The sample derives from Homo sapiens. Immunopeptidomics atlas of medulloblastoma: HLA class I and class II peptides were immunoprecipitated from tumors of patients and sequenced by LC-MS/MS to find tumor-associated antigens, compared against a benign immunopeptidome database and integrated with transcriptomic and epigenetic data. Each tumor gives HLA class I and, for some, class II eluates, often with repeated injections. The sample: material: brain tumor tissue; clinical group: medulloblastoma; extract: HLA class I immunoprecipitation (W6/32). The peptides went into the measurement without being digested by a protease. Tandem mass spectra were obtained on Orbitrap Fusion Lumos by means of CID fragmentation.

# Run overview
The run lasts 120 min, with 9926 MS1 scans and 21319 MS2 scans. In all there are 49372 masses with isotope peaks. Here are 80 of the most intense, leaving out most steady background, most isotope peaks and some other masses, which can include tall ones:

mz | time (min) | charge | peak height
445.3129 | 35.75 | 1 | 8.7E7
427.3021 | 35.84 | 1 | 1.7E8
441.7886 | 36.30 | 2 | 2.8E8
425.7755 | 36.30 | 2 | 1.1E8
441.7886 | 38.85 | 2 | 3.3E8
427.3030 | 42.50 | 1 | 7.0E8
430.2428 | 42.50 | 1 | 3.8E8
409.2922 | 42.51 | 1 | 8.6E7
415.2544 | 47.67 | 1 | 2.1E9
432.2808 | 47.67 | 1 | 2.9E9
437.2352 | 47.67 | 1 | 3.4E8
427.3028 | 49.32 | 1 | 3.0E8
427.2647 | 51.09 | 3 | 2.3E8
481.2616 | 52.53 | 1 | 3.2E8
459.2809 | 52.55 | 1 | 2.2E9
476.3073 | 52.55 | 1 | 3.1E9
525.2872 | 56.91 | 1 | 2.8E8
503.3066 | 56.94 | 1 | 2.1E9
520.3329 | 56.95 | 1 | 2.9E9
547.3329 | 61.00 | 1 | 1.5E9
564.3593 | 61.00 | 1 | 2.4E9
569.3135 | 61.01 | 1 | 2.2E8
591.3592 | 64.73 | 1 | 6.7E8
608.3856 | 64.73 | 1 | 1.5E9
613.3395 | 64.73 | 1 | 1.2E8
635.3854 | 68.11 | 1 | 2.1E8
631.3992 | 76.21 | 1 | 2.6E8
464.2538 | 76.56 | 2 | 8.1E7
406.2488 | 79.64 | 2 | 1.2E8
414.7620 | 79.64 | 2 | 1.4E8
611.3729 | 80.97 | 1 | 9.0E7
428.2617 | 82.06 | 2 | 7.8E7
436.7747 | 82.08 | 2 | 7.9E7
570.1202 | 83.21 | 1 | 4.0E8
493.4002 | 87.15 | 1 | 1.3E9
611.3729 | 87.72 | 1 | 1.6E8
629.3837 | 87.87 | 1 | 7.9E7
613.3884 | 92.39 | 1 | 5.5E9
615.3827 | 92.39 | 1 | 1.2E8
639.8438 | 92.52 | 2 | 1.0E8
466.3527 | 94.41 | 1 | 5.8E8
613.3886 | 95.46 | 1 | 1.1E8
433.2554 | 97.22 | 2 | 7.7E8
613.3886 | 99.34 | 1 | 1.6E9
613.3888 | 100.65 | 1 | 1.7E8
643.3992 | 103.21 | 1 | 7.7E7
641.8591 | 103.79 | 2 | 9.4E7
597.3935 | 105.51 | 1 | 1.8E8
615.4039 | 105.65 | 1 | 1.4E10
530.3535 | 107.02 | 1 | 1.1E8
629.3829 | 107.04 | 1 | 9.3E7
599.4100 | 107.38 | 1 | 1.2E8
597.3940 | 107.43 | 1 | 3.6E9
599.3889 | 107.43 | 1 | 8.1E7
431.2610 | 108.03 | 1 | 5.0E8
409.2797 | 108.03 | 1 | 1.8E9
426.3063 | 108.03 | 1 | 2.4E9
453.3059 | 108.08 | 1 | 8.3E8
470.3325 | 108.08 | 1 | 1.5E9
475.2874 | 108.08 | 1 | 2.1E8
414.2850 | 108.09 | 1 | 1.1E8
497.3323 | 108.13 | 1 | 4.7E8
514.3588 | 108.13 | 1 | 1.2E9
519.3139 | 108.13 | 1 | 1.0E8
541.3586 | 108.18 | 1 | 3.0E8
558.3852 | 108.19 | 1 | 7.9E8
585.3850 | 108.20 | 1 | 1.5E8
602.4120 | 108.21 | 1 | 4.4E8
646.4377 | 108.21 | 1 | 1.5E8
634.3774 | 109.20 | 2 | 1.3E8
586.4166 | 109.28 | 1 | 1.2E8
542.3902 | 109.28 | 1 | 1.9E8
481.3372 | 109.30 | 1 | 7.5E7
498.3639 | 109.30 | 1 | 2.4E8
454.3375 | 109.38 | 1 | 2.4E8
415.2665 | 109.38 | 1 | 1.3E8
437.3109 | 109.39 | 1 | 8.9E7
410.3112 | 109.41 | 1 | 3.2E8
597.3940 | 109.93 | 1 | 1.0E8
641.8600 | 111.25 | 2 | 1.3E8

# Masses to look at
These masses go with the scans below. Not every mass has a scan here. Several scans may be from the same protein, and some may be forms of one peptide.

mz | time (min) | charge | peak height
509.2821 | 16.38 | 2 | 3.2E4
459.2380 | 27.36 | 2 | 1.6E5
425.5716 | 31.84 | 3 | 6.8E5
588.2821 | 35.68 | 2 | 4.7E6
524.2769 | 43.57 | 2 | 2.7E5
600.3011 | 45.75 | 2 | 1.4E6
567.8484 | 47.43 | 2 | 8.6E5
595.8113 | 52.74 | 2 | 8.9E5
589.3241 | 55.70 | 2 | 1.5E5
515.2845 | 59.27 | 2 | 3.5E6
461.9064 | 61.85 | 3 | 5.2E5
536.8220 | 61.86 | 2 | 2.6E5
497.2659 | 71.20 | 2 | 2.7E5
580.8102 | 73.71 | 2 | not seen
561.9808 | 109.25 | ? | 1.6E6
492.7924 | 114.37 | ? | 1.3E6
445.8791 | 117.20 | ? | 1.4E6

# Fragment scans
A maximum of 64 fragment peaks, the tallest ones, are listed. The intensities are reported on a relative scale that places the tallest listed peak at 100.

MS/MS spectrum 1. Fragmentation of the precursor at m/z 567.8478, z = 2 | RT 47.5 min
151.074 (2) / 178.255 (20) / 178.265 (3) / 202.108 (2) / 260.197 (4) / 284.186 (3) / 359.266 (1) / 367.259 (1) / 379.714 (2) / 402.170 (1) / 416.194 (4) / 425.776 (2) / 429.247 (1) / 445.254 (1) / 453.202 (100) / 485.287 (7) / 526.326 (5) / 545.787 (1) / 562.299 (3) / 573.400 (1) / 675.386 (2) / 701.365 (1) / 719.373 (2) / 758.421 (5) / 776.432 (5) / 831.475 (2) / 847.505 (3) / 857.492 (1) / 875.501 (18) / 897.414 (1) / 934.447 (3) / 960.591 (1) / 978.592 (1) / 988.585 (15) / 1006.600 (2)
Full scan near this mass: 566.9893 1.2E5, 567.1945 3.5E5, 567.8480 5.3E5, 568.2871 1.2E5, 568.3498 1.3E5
Fragment matches:
ion	m/z
y2	260.197
y3	359.266
b6-H2O 2+	379.714
b7-H2O 2+	429.247
b4	562.299
y5	573.400
b5	675.386
b6-H2O	758.421
b6	776.432
a7	847.505
b7-H2O	857.492
b7	875.501
a8	960.591
y8	978.592
b8	988.585
Possible identities: {"RIYELTVLK": "near certain, 99%"}
Protein: CUGBP Elav-like family member 5 (CELF5, Q8N6W0) (or a close relative)

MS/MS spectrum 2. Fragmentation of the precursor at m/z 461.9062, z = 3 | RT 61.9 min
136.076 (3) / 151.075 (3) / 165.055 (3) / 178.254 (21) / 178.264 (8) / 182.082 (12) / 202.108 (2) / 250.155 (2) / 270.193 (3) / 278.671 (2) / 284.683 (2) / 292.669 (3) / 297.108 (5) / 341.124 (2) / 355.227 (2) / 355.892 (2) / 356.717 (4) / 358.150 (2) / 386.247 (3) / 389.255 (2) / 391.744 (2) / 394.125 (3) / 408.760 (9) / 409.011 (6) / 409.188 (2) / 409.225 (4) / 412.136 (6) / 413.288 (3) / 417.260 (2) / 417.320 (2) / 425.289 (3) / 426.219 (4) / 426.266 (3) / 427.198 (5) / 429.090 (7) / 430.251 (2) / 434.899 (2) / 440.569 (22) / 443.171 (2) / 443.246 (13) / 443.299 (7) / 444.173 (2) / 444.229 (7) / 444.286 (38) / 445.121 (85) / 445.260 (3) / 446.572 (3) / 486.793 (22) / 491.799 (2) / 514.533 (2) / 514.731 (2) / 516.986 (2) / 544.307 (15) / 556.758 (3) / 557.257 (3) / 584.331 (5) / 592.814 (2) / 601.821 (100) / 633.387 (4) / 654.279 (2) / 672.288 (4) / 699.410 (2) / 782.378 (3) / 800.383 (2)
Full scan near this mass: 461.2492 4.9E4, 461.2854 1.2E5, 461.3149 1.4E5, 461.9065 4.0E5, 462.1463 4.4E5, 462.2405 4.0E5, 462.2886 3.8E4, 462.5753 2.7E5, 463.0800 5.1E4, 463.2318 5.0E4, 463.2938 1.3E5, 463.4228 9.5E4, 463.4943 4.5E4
Fragment matches:
ion	m/z
Imm-Y	136.076
y1	182.082
b2	270.193
b4 2+	292.669
y2	297.108
b5 2+	356.717
int. KFL	389.255
y3-H2O	394.125
y3	412.136
b6 2+	430.251
b7 2+	486.793
b8 2+	544.307
b4	584.331
b9-H2O 2+	592.814
b9 2+	601.821
y5-H2O	654.279
y5	672.288
y6-H2O	782.378
y6	800.383
Possible identities: {"RLWQKFLDDY": "near certain, 99%"}
Protein: Nesprin-1 (SYNE1, Q8NF91) (or a close relative)

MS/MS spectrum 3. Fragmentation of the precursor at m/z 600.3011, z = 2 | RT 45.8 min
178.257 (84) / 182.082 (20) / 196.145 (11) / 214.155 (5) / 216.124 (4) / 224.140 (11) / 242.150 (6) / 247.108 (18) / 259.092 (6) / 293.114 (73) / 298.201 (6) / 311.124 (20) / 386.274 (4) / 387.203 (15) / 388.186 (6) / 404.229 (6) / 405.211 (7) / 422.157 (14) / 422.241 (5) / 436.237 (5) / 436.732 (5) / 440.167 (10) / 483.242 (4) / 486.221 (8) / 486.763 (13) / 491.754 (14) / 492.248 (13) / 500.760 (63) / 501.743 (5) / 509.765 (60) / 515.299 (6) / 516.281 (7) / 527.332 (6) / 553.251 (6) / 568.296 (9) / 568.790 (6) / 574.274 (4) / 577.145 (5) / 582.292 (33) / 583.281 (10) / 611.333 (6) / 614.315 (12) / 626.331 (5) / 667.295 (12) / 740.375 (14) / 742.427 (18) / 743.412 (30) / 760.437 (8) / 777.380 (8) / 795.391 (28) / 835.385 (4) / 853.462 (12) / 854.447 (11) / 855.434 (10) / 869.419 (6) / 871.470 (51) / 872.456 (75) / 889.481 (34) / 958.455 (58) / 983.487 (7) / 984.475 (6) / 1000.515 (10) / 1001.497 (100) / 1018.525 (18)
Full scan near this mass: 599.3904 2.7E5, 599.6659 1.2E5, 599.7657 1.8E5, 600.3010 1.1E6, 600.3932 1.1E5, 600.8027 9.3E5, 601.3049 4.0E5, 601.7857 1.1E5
Fragment matches:
ion	m/z
y1	182.082
a2	214.155
b2-H2O	224.140
b2	242.150
int. EE	259.092
y2-H2O	293.114
y2	311.124
b3-H2O	387.203
b3-NH3	388.186
b3	405.211
y3-H2O	422.157
b7-H2O 2+	436.237
b7-NH3 2+	436.732
y3	440.167
int. NLEE	486.221
b8-H2O 2+	500.760
b8 2+	509.765
b4-H2O	515.299
b4-NH3	516.281
y4	553.251
y5	667.295
b6-H2O	742.427
b6-NH3	743.412
b6	760.437
y6-H2O	777.380
y6	795.391
b7-H2O	871.470
b7-NH3	872.456
b7	889.481
y7	958.455
b8-H2O	1000.515
b8-NH3	1001.497
b8	1018.525
Possible identities: {"QLYKNLEEY": "near certain, 99%"}
Protein: Arf-GAP with Rho-GAP domain, ANK repeat and PH domain-containing protein 1 (ARAP1, Q96P48)

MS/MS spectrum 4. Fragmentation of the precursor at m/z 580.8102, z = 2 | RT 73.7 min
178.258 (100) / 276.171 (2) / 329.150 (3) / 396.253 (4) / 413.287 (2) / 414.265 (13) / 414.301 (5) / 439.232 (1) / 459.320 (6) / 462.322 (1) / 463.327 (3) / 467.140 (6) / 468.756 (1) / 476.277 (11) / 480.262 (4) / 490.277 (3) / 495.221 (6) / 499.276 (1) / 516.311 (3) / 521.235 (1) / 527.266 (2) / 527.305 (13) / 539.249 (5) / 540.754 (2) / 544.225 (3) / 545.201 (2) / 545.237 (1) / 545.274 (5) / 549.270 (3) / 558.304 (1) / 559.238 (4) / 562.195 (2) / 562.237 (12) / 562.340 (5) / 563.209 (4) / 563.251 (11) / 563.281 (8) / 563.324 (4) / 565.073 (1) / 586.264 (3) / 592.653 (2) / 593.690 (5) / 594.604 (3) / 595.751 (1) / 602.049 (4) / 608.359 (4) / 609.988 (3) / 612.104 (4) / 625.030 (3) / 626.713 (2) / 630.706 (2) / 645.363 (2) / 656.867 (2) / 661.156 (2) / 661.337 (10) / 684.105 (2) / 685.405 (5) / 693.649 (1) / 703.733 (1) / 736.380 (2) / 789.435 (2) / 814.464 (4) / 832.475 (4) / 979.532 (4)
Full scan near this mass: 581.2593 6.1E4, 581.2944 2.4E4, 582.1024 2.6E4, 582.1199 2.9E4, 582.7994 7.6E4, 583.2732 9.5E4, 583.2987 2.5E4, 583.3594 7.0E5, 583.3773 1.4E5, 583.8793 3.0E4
Fragment matches:
ion	m/z
y2	329.150
y7 2+	468.756
b8 2+	490.277
y5	661.337
b6	685.405
y6	789.435
b7-H2O	814.464
b7	832.475
b8	979.532
Possible identities: {"[Gln->pyro-Glu]-QLFKGKFFY": "very likely, 90%"}
Protein: Voltage-dependent R-type calcium channel subunit alpha-1E (CACNA1E, Q15878) (or a close relative)

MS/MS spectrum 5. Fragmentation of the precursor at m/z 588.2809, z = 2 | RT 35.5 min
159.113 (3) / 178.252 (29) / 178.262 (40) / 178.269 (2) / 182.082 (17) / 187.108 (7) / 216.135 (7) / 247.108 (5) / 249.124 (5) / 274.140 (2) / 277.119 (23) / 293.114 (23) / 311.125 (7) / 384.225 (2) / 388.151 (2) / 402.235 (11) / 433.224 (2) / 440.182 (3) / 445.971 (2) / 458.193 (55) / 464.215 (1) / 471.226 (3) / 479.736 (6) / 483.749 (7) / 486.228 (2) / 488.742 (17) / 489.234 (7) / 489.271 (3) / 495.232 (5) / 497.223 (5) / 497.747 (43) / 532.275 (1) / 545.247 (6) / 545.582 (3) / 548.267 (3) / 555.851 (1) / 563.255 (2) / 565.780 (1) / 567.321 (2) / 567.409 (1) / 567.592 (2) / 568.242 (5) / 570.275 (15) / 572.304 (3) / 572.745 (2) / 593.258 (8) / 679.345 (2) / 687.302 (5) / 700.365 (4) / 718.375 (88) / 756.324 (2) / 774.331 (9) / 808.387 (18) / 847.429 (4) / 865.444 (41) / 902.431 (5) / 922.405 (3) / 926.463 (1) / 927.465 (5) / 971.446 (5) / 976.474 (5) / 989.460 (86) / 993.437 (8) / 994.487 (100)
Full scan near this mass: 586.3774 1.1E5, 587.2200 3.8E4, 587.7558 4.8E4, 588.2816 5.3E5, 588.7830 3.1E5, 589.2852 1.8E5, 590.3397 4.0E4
Fragment matches:
ion	m/z
a2	159.113
y1	182.082
b2	187.108
int. SK	216.135
int. FE-CO	249.124
b3	274.140
int. FE	277.119
y2-H2O	293.114
y2	311.125
b4-H2O	384.225
b4	402.235
b8 2+	433.224
y3-H2O	440.182
y3	458.193
int. STQF	464.215
y8-H2O 2+	486.228
b9-H2O 2+	488.742
b9-NH3 2+	489.234
b5	489.271
y8 2+	495.232
b9 2+	497.747
y4-H2O	568.242
b6-H2O	572.304
y5	687.302
b7-H2O	700.365
b7	718.375
y6-H2O	756.324
y6	774.331
b8-H2O	847.429
b8	865.444
y7	902.431
y8-H2O	971.446
b9-H2O	976.474
y8	989.460
b9	994.487
Possible identities: {"SVSKSTQFEY": "near certain, 99%"}
Protein: Mitochondrial fission 1 protein (FIS1, Q9Y3D6)

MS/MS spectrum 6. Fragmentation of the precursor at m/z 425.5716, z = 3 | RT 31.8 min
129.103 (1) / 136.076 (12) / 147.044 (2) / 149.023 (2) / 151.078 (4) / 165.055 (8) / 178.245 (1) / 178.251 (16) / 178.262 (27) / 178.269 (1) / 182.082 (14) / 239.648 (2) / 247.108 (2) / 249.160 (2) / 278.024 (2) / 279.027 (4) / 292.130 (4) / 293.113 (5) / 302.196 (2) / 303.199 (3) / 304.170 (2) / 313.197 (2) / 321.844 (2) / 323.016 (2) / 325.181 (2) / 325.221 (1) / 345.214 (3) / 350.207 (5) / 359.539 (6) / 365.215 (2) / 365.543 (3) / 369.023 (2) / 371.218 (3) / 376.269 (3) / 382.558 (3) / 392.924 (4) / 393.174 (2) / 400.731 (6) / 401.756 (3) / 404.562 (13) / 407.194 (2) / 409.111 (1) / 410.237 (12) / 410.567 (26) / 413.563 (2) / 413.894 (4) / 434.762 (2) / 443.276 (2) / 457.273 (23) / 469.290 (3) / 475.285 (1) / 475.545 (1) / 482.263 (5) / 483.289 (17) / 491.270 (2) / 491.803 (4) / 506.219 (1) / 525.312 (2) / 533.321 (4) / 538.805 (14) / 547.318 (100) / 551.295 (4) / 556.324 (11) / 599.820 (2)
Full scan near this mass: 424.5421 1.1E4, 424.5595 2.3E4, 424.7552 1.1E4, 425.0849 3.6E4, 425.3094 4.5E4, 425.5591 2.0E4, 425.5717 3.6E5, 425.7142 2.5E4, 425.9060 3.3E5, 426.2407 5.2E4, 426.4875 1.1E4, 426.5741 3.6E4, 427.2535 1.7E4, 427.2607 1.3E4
Fragment matches:
ion	m/z
Imm-Y	136.076
y1	182.082
y2-H2O	292.130
y2-NH3	293.113
b5 2+	345.214
b6 2+	401.756
b7 2+	483.289
b4	533.321
b8-NH3 2+	538.805
b8 2+	547.318
y8-NH3 2+	551.295
Possible identities: {"RTFKRLYQY": "near certain, 99%"}
Protein: General transcription factor 3C polypeptide 1 (GTF3C1, Q12789)

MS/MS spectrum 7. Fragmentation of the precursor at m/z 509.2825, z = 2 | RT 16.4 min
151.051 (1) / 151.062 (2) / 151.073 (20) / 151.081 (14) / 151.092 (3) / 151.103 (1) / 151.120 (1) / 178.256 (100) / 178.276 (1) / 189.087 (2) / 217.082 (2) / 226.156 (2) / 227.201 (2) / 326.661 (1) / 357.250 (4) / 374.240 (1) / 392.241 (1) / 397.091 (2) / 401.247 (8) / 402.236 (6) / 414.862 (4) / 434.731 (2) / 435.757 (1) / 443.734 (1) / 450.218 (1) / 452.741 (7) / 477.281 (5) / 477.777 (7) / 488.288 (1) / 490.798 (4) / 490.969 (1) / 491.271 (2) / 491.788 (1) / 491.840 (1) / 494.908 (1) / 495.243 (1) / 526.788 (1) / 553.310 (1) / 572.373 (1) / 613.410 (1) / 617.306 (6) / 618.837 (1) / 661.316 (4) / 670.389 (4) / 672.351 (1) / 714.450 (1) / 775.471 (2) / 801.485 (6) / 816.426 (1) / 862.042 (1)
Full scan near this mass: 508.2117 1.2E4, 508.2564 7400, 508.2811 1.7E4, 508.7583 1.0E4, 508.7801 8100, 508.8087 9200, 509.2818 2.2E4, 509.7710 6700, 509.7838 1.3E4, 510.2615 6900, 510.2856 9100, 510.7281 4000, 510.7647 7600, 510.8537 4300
Fragment matches:
ion	m/z
a2	189.087
b2	217.082
y3	357.250
y7-H2O 2+	392.241
y7 2+	401.247
b8-H2O 2+	434.731
b8 2+	443.734
y5	613.410
b6	661.316
y6	714.450
y7	801.485
Possible identities: {"SESTKQPKL": "very likely, 90%"}
Protein: DNA polymerase beta (POLB, P06746)

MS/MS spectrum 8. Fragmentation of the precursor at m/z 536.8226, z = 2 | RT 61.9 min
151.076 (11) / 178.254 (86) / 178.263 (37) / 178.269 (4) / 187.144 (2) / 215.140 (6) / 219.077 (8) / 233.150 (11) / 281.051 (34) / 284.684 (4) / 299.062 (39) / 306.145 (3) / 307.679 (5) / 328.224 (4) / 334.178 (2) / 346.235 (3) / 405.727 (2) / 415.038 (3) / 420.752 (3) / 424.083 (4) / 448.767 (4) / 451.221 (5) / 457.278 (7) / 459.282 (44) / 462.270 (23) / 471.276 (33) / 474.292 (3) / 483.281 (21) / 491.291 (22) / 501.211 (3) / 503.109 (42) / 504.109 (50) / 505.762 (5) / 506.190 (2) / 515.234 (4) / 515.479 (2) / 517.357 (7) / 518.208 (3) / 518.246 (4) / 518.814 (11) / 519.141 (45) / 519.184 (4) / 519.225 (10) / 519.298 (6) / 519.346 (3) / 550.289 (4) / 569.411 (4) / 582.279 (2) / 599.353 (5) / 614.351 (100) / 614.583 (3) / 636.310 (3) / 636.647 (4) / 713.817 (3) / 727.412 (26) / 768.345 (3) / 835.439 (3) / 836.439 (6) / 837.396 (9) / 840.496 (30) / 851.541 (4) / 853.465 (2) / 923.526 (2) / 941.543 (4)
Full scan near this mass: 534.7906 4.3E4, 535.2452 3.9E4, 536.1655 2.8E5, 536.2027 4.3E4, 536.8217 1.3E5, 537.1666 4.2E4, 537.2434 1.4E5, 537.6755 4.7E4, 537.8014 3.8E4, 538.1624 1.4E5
Fragment matches:
ion	m/z
a2	187.144
b2	215.140
y2	233.150
y3-H2O	328.224
y3	346.235
b7 2+	420.752
b8-H2O 2+	462.270
b8 2+	471.276
y4	474.292
b5	599.353
b6	727.412
b7	840.496
b8-H2O	923.526
b8	941.543
Possible identities: {"LTDRLQLTL": "near certain, 99%"}
Protein: Guanylate cyclase soluble subunit beta-1 (GUCY1B1, Q02153)

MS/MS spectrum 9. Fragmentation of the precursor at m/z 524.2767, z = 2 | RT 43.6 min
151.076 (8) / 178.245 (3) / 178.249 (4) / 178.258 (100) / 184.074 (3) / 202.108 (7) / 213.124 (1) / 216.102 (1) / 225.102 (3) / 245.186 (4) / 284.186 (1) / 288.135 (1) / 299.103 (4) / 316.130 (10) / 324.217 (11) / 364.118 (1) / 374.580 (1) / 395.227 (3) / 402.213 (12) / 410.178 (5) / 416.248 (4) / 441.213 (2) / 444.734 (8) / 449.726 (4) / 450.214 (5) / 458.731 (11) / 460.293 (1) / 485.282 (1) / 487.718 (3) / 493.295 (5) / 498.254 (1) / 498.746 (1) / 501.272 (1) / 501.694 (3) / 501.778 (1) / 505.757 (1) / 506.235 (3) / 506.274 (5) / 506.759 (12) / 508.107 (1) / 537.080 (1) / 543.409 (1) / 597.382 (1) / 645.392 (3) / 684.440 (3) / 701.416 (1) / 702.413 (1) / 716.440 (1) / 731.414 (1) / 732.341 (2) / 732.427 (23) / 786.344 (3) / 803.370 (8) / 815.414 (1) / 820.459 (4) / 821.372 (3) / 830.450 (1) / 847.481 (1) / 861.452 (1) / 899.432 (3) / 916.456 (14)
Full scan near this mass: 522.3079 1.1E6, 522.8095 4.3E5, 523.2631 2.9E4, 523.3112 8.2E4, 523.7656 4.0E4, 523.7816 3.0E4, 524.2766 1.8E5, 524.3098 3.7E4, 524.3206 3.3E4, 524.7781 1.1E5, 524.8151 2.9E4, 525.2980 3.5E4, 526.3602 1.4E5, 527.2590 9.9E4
Fragment matches:
ion	m/z
y2	245.186
a2	288.135
b2	316.130
b8-H2O 2+	449.726
b8-NH3 2+	450.214
b8 2+	458.731
y6	645.392
y7	732.427
b7-NH3	786.344
b7	803.370
b8-NH3	899.432
b8	916.456
Possible identities: {"WESSNKALL": "near certain, 99%"}
Protein: Alpha-taxilin (TXLNA, P40222)

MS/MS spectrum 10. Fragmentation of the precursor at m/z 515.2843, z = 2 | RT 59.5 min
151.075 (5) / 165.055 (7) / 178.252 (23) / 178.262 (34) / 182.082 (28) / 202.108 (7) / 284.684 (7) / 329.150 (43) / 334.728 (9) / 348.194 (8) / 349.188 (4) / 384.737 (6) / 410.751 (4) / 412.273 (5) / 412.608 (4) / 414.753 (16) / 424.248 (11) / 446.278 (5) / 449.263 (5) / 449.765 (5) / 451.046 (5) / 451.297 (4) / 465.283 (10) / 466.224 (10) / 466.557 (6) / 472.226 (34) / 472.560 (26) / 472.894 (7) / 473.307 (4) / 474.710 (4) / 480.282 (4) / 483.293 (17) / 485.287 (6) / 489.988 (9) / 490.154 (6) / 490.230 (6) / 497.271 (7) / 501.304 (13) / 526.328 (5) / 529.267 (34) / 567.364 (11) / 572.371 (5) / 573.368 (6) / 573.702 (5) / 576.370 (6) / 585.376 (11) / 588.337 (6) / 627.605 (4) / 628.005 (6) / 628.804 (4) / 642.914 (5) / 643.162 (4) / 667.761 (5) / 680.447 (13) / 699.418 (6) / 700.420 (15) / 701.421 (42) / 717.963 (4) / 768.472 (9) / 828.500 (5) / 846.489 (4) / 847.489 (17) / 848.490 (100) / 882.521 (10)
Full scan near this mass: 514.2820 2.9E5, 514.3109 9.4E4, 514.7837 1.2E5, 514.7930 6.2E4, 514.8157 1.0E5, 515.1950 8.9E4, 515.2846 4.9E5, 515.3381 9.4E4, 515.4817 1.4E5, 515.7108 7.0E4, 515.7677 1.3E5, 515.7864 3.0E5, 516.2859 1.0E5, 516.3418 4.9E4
Fragment matches:
ion	m/z
y1	182.082
y2	329.150
int. SLF	348.194
a5	473.307
b5-H2O	483.293
b5	501.304
y4	529.267
b6	588.337
b7	701.421
b8	848.490
Possible identities: {"KSTAISLFY": "near certain, 99%"}
Protein: Elongation factor 2 (EEF2, P13639)

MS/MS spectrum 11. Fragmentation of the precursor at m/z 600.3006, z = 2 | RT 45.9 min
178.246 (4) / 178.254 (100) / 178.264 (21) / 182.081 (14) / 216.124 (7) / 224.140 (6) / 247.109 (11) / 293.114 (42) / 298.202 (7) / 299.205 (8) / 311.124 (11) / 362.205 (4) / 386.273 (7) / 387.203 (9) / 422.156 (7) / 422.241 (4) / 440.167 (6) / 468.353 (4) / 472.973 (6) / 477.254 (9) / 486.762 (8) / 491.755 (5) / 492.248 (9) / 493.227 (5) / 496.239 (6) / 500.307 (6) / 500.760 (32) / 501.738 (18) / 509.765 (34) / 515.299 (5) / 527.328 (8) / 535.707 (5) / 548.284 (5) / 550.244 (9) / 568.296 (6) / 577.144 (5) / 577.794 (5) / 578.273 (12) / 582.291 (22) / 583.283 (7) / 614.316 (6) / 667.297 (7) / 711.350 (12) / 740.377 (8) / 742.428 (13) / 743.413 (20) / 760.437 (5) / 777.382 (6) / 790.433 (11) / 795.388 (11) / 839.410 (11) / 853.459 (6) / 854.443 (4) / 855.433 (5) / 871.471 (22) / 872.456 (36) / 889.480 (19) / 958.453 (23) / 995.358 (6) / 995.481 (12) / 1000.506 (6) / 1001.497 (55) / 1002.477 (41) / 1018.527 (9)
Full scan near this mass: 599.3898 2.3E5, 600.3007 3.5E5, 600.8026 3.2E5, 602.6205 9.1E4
Same precursor as scan 3 and at about the same time. Shared peaks include scan 3's b8, b8 2+, y1, y2, y3, y5, y6 and y7.
Fragment matches:
ion	m/z
y1	182.081
b2-H2O	224.140
y2-H2O	293.114
y2	311.124
b3-H2O	387.203
y3-H2O	422.156
y3	440.167
b8-H2O 2+	500.760
b8 2+	509.765
b4-H2O	515.299
y5	667.297
b6-H2O	742.428
b6-NH3	743.413
b6	760.437
y6-H2O	777.382
y6	795.388
b7-H2O	871.471
b7-NH3	872.456
b7	889.480
y7	958.453
b8-H2O	1000.506
b8-NH3	1001.497
b8	1018.527
Possible identities: {"QLYKNLEEY": "near certain, 99%"}
Protein: Arf-GAP with Rho-GAP domain, ANK repeat and PH domain-containing protein 1 (ARAP1, Q96P48)

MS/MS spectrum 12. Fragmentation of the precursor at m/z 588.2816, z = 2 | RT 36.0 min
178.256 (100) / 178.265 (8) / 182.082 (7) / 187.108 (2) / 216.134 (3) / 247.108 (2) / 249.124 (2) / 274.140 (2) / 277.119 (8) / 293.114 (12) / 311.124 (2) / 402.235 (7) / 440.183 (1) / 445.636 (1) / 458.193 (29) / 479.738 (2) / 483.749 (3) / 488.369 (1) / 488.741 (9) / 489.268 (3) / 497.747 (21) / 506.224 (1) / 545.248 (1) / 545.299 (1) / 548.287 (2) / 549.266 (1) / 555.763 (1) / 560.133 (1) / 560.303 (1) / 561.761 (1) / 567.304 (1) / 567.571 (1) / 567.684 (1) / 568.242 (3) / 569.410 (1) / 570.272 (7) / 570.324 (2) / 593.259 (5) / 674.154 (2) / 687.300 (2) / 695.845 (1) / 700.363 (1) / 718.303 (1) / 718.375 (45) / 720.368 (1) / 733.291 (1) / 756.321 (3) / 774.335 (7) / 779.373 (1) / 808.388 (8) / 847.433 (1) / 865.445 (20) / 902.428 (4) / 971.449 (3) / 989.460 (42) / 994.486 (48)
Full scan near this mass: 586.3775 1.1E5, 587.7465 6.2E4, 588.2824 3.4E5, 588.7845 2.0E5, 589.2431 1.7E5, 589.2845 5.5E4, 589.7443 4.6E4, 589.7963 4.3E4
Same precursor as scan 5. The peaks in common include that scan's b9 2+, y1, y2, y3, y5, y6, y7 and y8.
Fragment matches:
ion	m/z
y1	182.082
b2	187.108
int. SK	216.134
int. FE-CO	249.124
b3	274.140
int. FE	277.119
y2-H2O	293.114
y2	311.124
b4	402.235
y3-H2O	440.183
y3	458.193
b9-H2O 2+	488.741
b5	489.268
b9 2+	497.747
int. TQFE	506.224
y4-H2O	568.242
y5	687.300
b7-H2O	700.363
b7	718.375
y6-H2O	756.321
y6	774.335
b8-H2O	847.433
b8	865.445
y7	902.428
y8-H2O	971.449
y8	989.460
b9	994.486
Possible identities: {"SVSKSTQFEY": "near certain, 99%"}
Protein: Mitochondrial fission 1 protein (FIS1, Q9Y3D6)

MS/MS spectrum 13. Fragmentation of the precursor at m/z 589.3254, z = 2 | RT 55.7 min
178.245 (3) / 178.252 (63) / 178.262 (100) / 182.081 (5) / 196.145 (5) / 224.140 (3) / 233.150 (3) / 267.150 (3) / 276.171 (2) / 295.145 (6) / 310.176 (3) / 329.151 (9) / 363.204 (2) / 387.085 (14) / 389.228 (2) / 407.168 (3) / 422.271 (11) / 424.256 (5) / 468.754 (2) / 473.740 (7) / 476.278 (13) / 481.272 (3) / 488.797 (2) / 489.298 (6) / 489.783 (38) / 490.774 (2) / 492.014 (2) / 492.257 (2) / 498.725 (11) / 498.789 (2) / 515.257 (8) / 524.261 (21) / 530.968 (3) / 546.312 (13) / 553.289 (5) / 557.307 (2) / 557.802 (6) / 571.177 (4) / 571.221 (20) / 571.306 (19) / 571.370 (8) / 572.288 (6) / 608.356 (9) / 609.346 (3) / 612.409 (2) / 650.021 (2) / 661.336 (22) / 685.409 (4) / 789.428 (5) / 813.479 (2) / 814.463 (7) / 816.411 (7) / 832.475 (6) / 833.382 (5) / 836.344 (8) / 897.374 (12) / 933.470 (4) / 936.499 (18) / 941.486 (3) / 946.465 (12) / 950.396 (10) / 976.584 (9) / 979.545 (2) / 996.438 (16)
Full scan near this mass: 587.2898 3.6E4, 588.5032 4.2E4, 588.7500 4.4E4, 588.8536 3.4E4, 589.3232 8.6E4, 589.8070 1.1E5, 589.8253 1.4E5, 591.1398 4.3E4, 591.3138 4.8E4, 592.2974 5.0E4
Compared with scan 4, this peptide measures about 17.03 Da heavier. Shared peaks include scan 4's y2, y5, y6 and y7 2+. Shifted by that mass, divided by the ion's charge: scan 4's b8 2+ to 498.789.
Fragment matches:
ion	m/z
y1	182.081
b2-H2O	224.140
y2	329.151
y7 2+	468.754
b8-H2O 2+	489.783
b8 2+	498.789
b5-NH3	557.307
y5	661.336
b6-NH3	685.409
y6	789.428
b7-NH3	832.475
y7	936.499
b8-NH3	979.545
Possible identities: {"QLFKGKFFY": "near certain, 99%"}
Protein: Voltage-dependent R-type calcium channel subunit alpha-1E (CACNA1E, Q15878) (or a close relative)

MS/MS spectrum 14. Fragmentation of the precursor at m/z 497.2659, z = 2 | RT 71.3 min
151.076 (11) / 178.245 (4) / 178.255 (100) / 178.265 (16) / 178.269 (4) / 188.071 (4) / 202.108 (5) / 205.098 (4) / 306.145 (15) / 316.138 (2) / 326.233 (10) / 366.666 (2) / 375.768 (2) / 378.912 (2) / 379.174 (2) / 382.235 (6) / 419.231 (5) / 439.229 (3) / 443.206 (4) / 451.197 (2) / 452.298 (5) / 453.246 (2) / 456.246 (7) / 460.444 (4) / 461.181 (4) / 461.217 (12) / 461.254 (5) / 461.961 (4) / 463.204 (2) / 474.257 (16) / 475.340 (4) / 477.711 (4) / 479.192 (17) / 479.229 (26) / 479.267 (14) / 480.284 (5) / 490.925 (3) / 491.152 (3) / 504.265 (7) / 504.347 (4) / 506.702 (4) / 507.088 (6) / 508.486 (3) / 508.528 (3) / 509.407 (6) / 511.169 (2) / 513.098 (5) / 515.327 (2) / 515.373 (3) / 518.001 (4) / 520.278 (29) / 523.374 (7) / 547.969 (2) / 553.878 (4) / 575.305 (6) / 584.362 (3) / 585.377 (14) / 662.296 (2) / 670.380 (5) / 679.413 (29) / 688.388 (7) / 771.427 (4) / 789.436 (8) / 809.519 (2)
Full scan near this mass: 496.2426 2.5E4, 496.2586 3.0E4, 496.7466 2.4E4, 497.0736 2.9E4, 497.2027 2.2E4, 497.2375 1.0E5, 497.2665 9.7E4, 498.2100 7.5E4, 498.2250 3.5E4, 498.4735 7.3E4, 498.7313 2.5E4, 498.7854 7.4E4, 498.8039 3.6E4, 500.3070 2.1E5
Fragment matches:
ion	m/z
y1	205.098
y2	306.145
y3	419.231
b5-H2O	456.246
b5	474.257
y4	520.278
b6	575.305
b7-H2O	670.380
b7	688.388
b8-H2O	771.427
b8	789.436
Possible identities: {"TATSITITW": "likely, 75%", "TATSITLTW": "long shot, 25%"}
Protein: Receptor-type tyrosine-protein phosphatase S (PTPRS, Q13332) (or a close relative)

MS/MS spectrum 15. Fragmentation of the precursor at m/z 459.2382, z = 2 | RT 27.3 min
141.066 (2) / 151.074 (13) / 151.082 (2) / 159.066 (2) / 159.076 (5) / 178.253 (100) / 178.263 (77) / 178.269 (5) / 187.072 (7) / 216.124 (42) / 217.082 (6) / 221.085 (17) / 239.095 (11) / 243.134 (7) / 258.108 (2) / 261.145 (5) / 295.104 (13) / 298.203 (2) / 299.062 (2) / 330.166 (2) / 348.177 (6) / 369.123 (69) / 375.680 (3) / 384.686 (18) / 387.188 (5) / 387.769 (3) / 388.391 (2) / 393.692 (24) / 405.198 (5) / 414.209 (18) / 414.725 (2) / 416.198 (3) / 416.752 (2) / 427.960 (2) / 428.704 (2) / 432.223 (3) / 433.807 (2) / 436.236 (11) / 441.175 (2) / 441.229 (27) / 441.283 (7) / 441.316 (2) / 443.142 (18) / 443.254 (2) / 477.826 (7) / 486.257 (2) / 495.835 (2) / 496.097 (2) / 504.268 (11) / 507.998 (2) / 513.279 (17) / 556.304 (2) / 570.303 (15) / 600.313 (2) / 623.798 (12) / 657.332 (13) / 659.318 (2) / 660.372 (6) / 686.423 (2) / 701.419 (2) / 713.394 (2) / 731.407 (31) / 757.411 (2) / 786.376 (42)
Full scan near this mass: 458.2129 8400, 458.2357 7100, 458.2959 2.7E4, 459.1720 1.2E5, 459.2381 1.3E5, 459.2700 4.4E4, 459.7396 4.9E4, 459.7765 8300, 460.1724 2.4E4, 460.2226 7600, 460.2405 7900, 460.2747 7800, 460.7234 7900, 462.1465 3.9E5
Fragment matches:
ion	m/z
a2	159.076
b2	187.072
y2-H2O	243.134
b3	258.108
y2	261.145
y3-H2O	330.166
y3	348.177
b8-H2O 2+	384.686
y4-H2O	387.188
b8 2+	393.692
y4	405.198
b4	414.209
y5-H2O	486.257
y5	504.268
b5	513.279
b6	570.303
b7	657.332
y6	660.372
y7-H2O	713.394
y7	731.407
b8	786.376
Possible identities: {"GEARVGSEL": "near certain, 99%"}
Protein: General transcription factor 3C polypeptide 1 (GTF3C1, Q12789)

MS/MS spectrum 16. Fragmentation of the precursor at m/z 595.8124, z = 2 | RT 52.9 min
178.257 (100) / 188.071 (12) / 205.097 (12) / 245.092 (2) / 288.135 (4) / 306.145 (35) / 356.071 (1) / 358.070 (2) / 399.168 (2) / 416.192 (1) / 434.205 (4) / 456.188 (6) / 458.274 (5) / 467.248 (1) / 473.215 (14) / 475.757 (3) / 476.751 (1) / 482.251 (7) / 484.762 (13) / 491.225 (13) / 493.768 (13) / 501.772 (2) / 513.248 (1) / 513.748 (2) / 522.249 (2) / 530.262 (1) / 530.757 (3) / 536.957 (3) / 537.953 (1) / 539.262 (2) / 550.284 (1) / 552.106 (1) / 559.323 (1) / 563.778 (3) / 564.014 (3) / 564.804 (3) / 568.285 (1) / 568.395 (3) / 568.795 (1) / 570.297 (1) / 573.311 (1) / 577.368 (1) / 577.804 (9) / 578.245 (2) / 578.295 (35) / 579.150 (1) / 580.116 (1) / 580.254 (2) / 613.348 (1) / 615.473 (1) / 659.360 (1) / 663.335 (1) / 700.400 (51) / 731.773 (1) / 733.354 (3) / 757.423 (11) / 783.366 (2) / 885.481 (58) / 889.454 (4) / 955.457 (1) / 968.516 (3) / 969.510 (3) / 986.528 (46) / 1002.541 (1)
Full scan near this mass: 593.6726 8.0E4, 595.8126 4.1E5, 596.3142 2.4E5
Fragment matches:
ion	m/z
y1	205.097
y2-H2O	288.135
y2	306.145
y3-H2O	416.192
y3	434.205
b4	458.274
y4-H2O	473.215
b9-H2O 2+	484.762
y4	491.225
b9 2+	493.768
y8 2+	501.772
b6	700.400
y6	733.354
b7	757.423
b8	885.481
y7	889.454
b9-H2O	968.516
b9-NH3	969.510
b9	986.528
y8	1002.541
Possible identities: {"STLRELGQTW": "near certain, 99%"}
Protein: Nesprin-1 (SYNE1, Q8NF91)

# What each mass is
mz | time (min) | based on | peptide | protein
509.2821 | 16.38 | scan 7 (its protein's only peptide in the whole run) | SESTKQPKL | POLB (rests on one peptide)
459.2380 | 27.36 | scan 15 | GEARVGSEL | GTF3C1
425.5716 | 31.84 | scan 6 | RTFKRLYQY | GTF3C1
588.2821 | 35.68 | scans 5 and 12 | SVSKSTQFEY | FIS1
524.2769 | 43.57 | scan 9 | WESSNKALL | TXLNA
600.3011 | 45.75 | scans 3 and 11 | QLYKNLEEY | ARAP1
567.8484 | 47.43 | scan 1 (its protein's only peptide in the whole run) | RIYELTVLK | CELF5 (or a close relative) (rests on one peptide)
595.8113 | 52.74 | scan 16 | STLRELGQTW | SYNE1
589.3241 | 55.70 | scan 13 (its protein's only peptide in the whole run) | QLFKGKFFY | CACNA1E (or a close relative) (rests on one peptide)
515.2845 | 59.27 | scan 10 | KSTAISLFY | EEF2
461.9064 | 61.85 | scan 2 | RLWQKFLDDY | SYNE1 (or a close relative)
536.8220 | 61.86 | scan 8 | LTDRLQLTL | GUCY1B1
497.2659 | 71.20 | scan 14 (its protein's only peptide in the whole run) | TATSITITW (I or L uncertain) | PTPRS (or a close relative) (rests on one peptide)
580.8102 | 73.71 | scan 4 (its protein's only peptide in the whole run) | [Gln->pyro-Glu]-QLFKGKFFY | CACNA1E (or a close relative) (rests on one peptide)
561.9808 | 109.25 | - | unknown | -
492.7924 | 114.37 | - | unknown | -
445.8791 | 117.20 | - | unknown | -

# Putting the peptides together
- Scans 2 and 16: 2 peptides of Nesprin-1 (SYNE1, Q8NF91). These scans cover residues 7102-7111 and 7999-8008 of its 8797 residues. 1 of the peptides could also come from a close relative.
- Scans 6 and 15: 2 peptides of General transcription factor 3C polypeptide 1 (GTF3C1, Q12789). These scans cover residues 288-296 and 1179-1187 of its 2109 residues.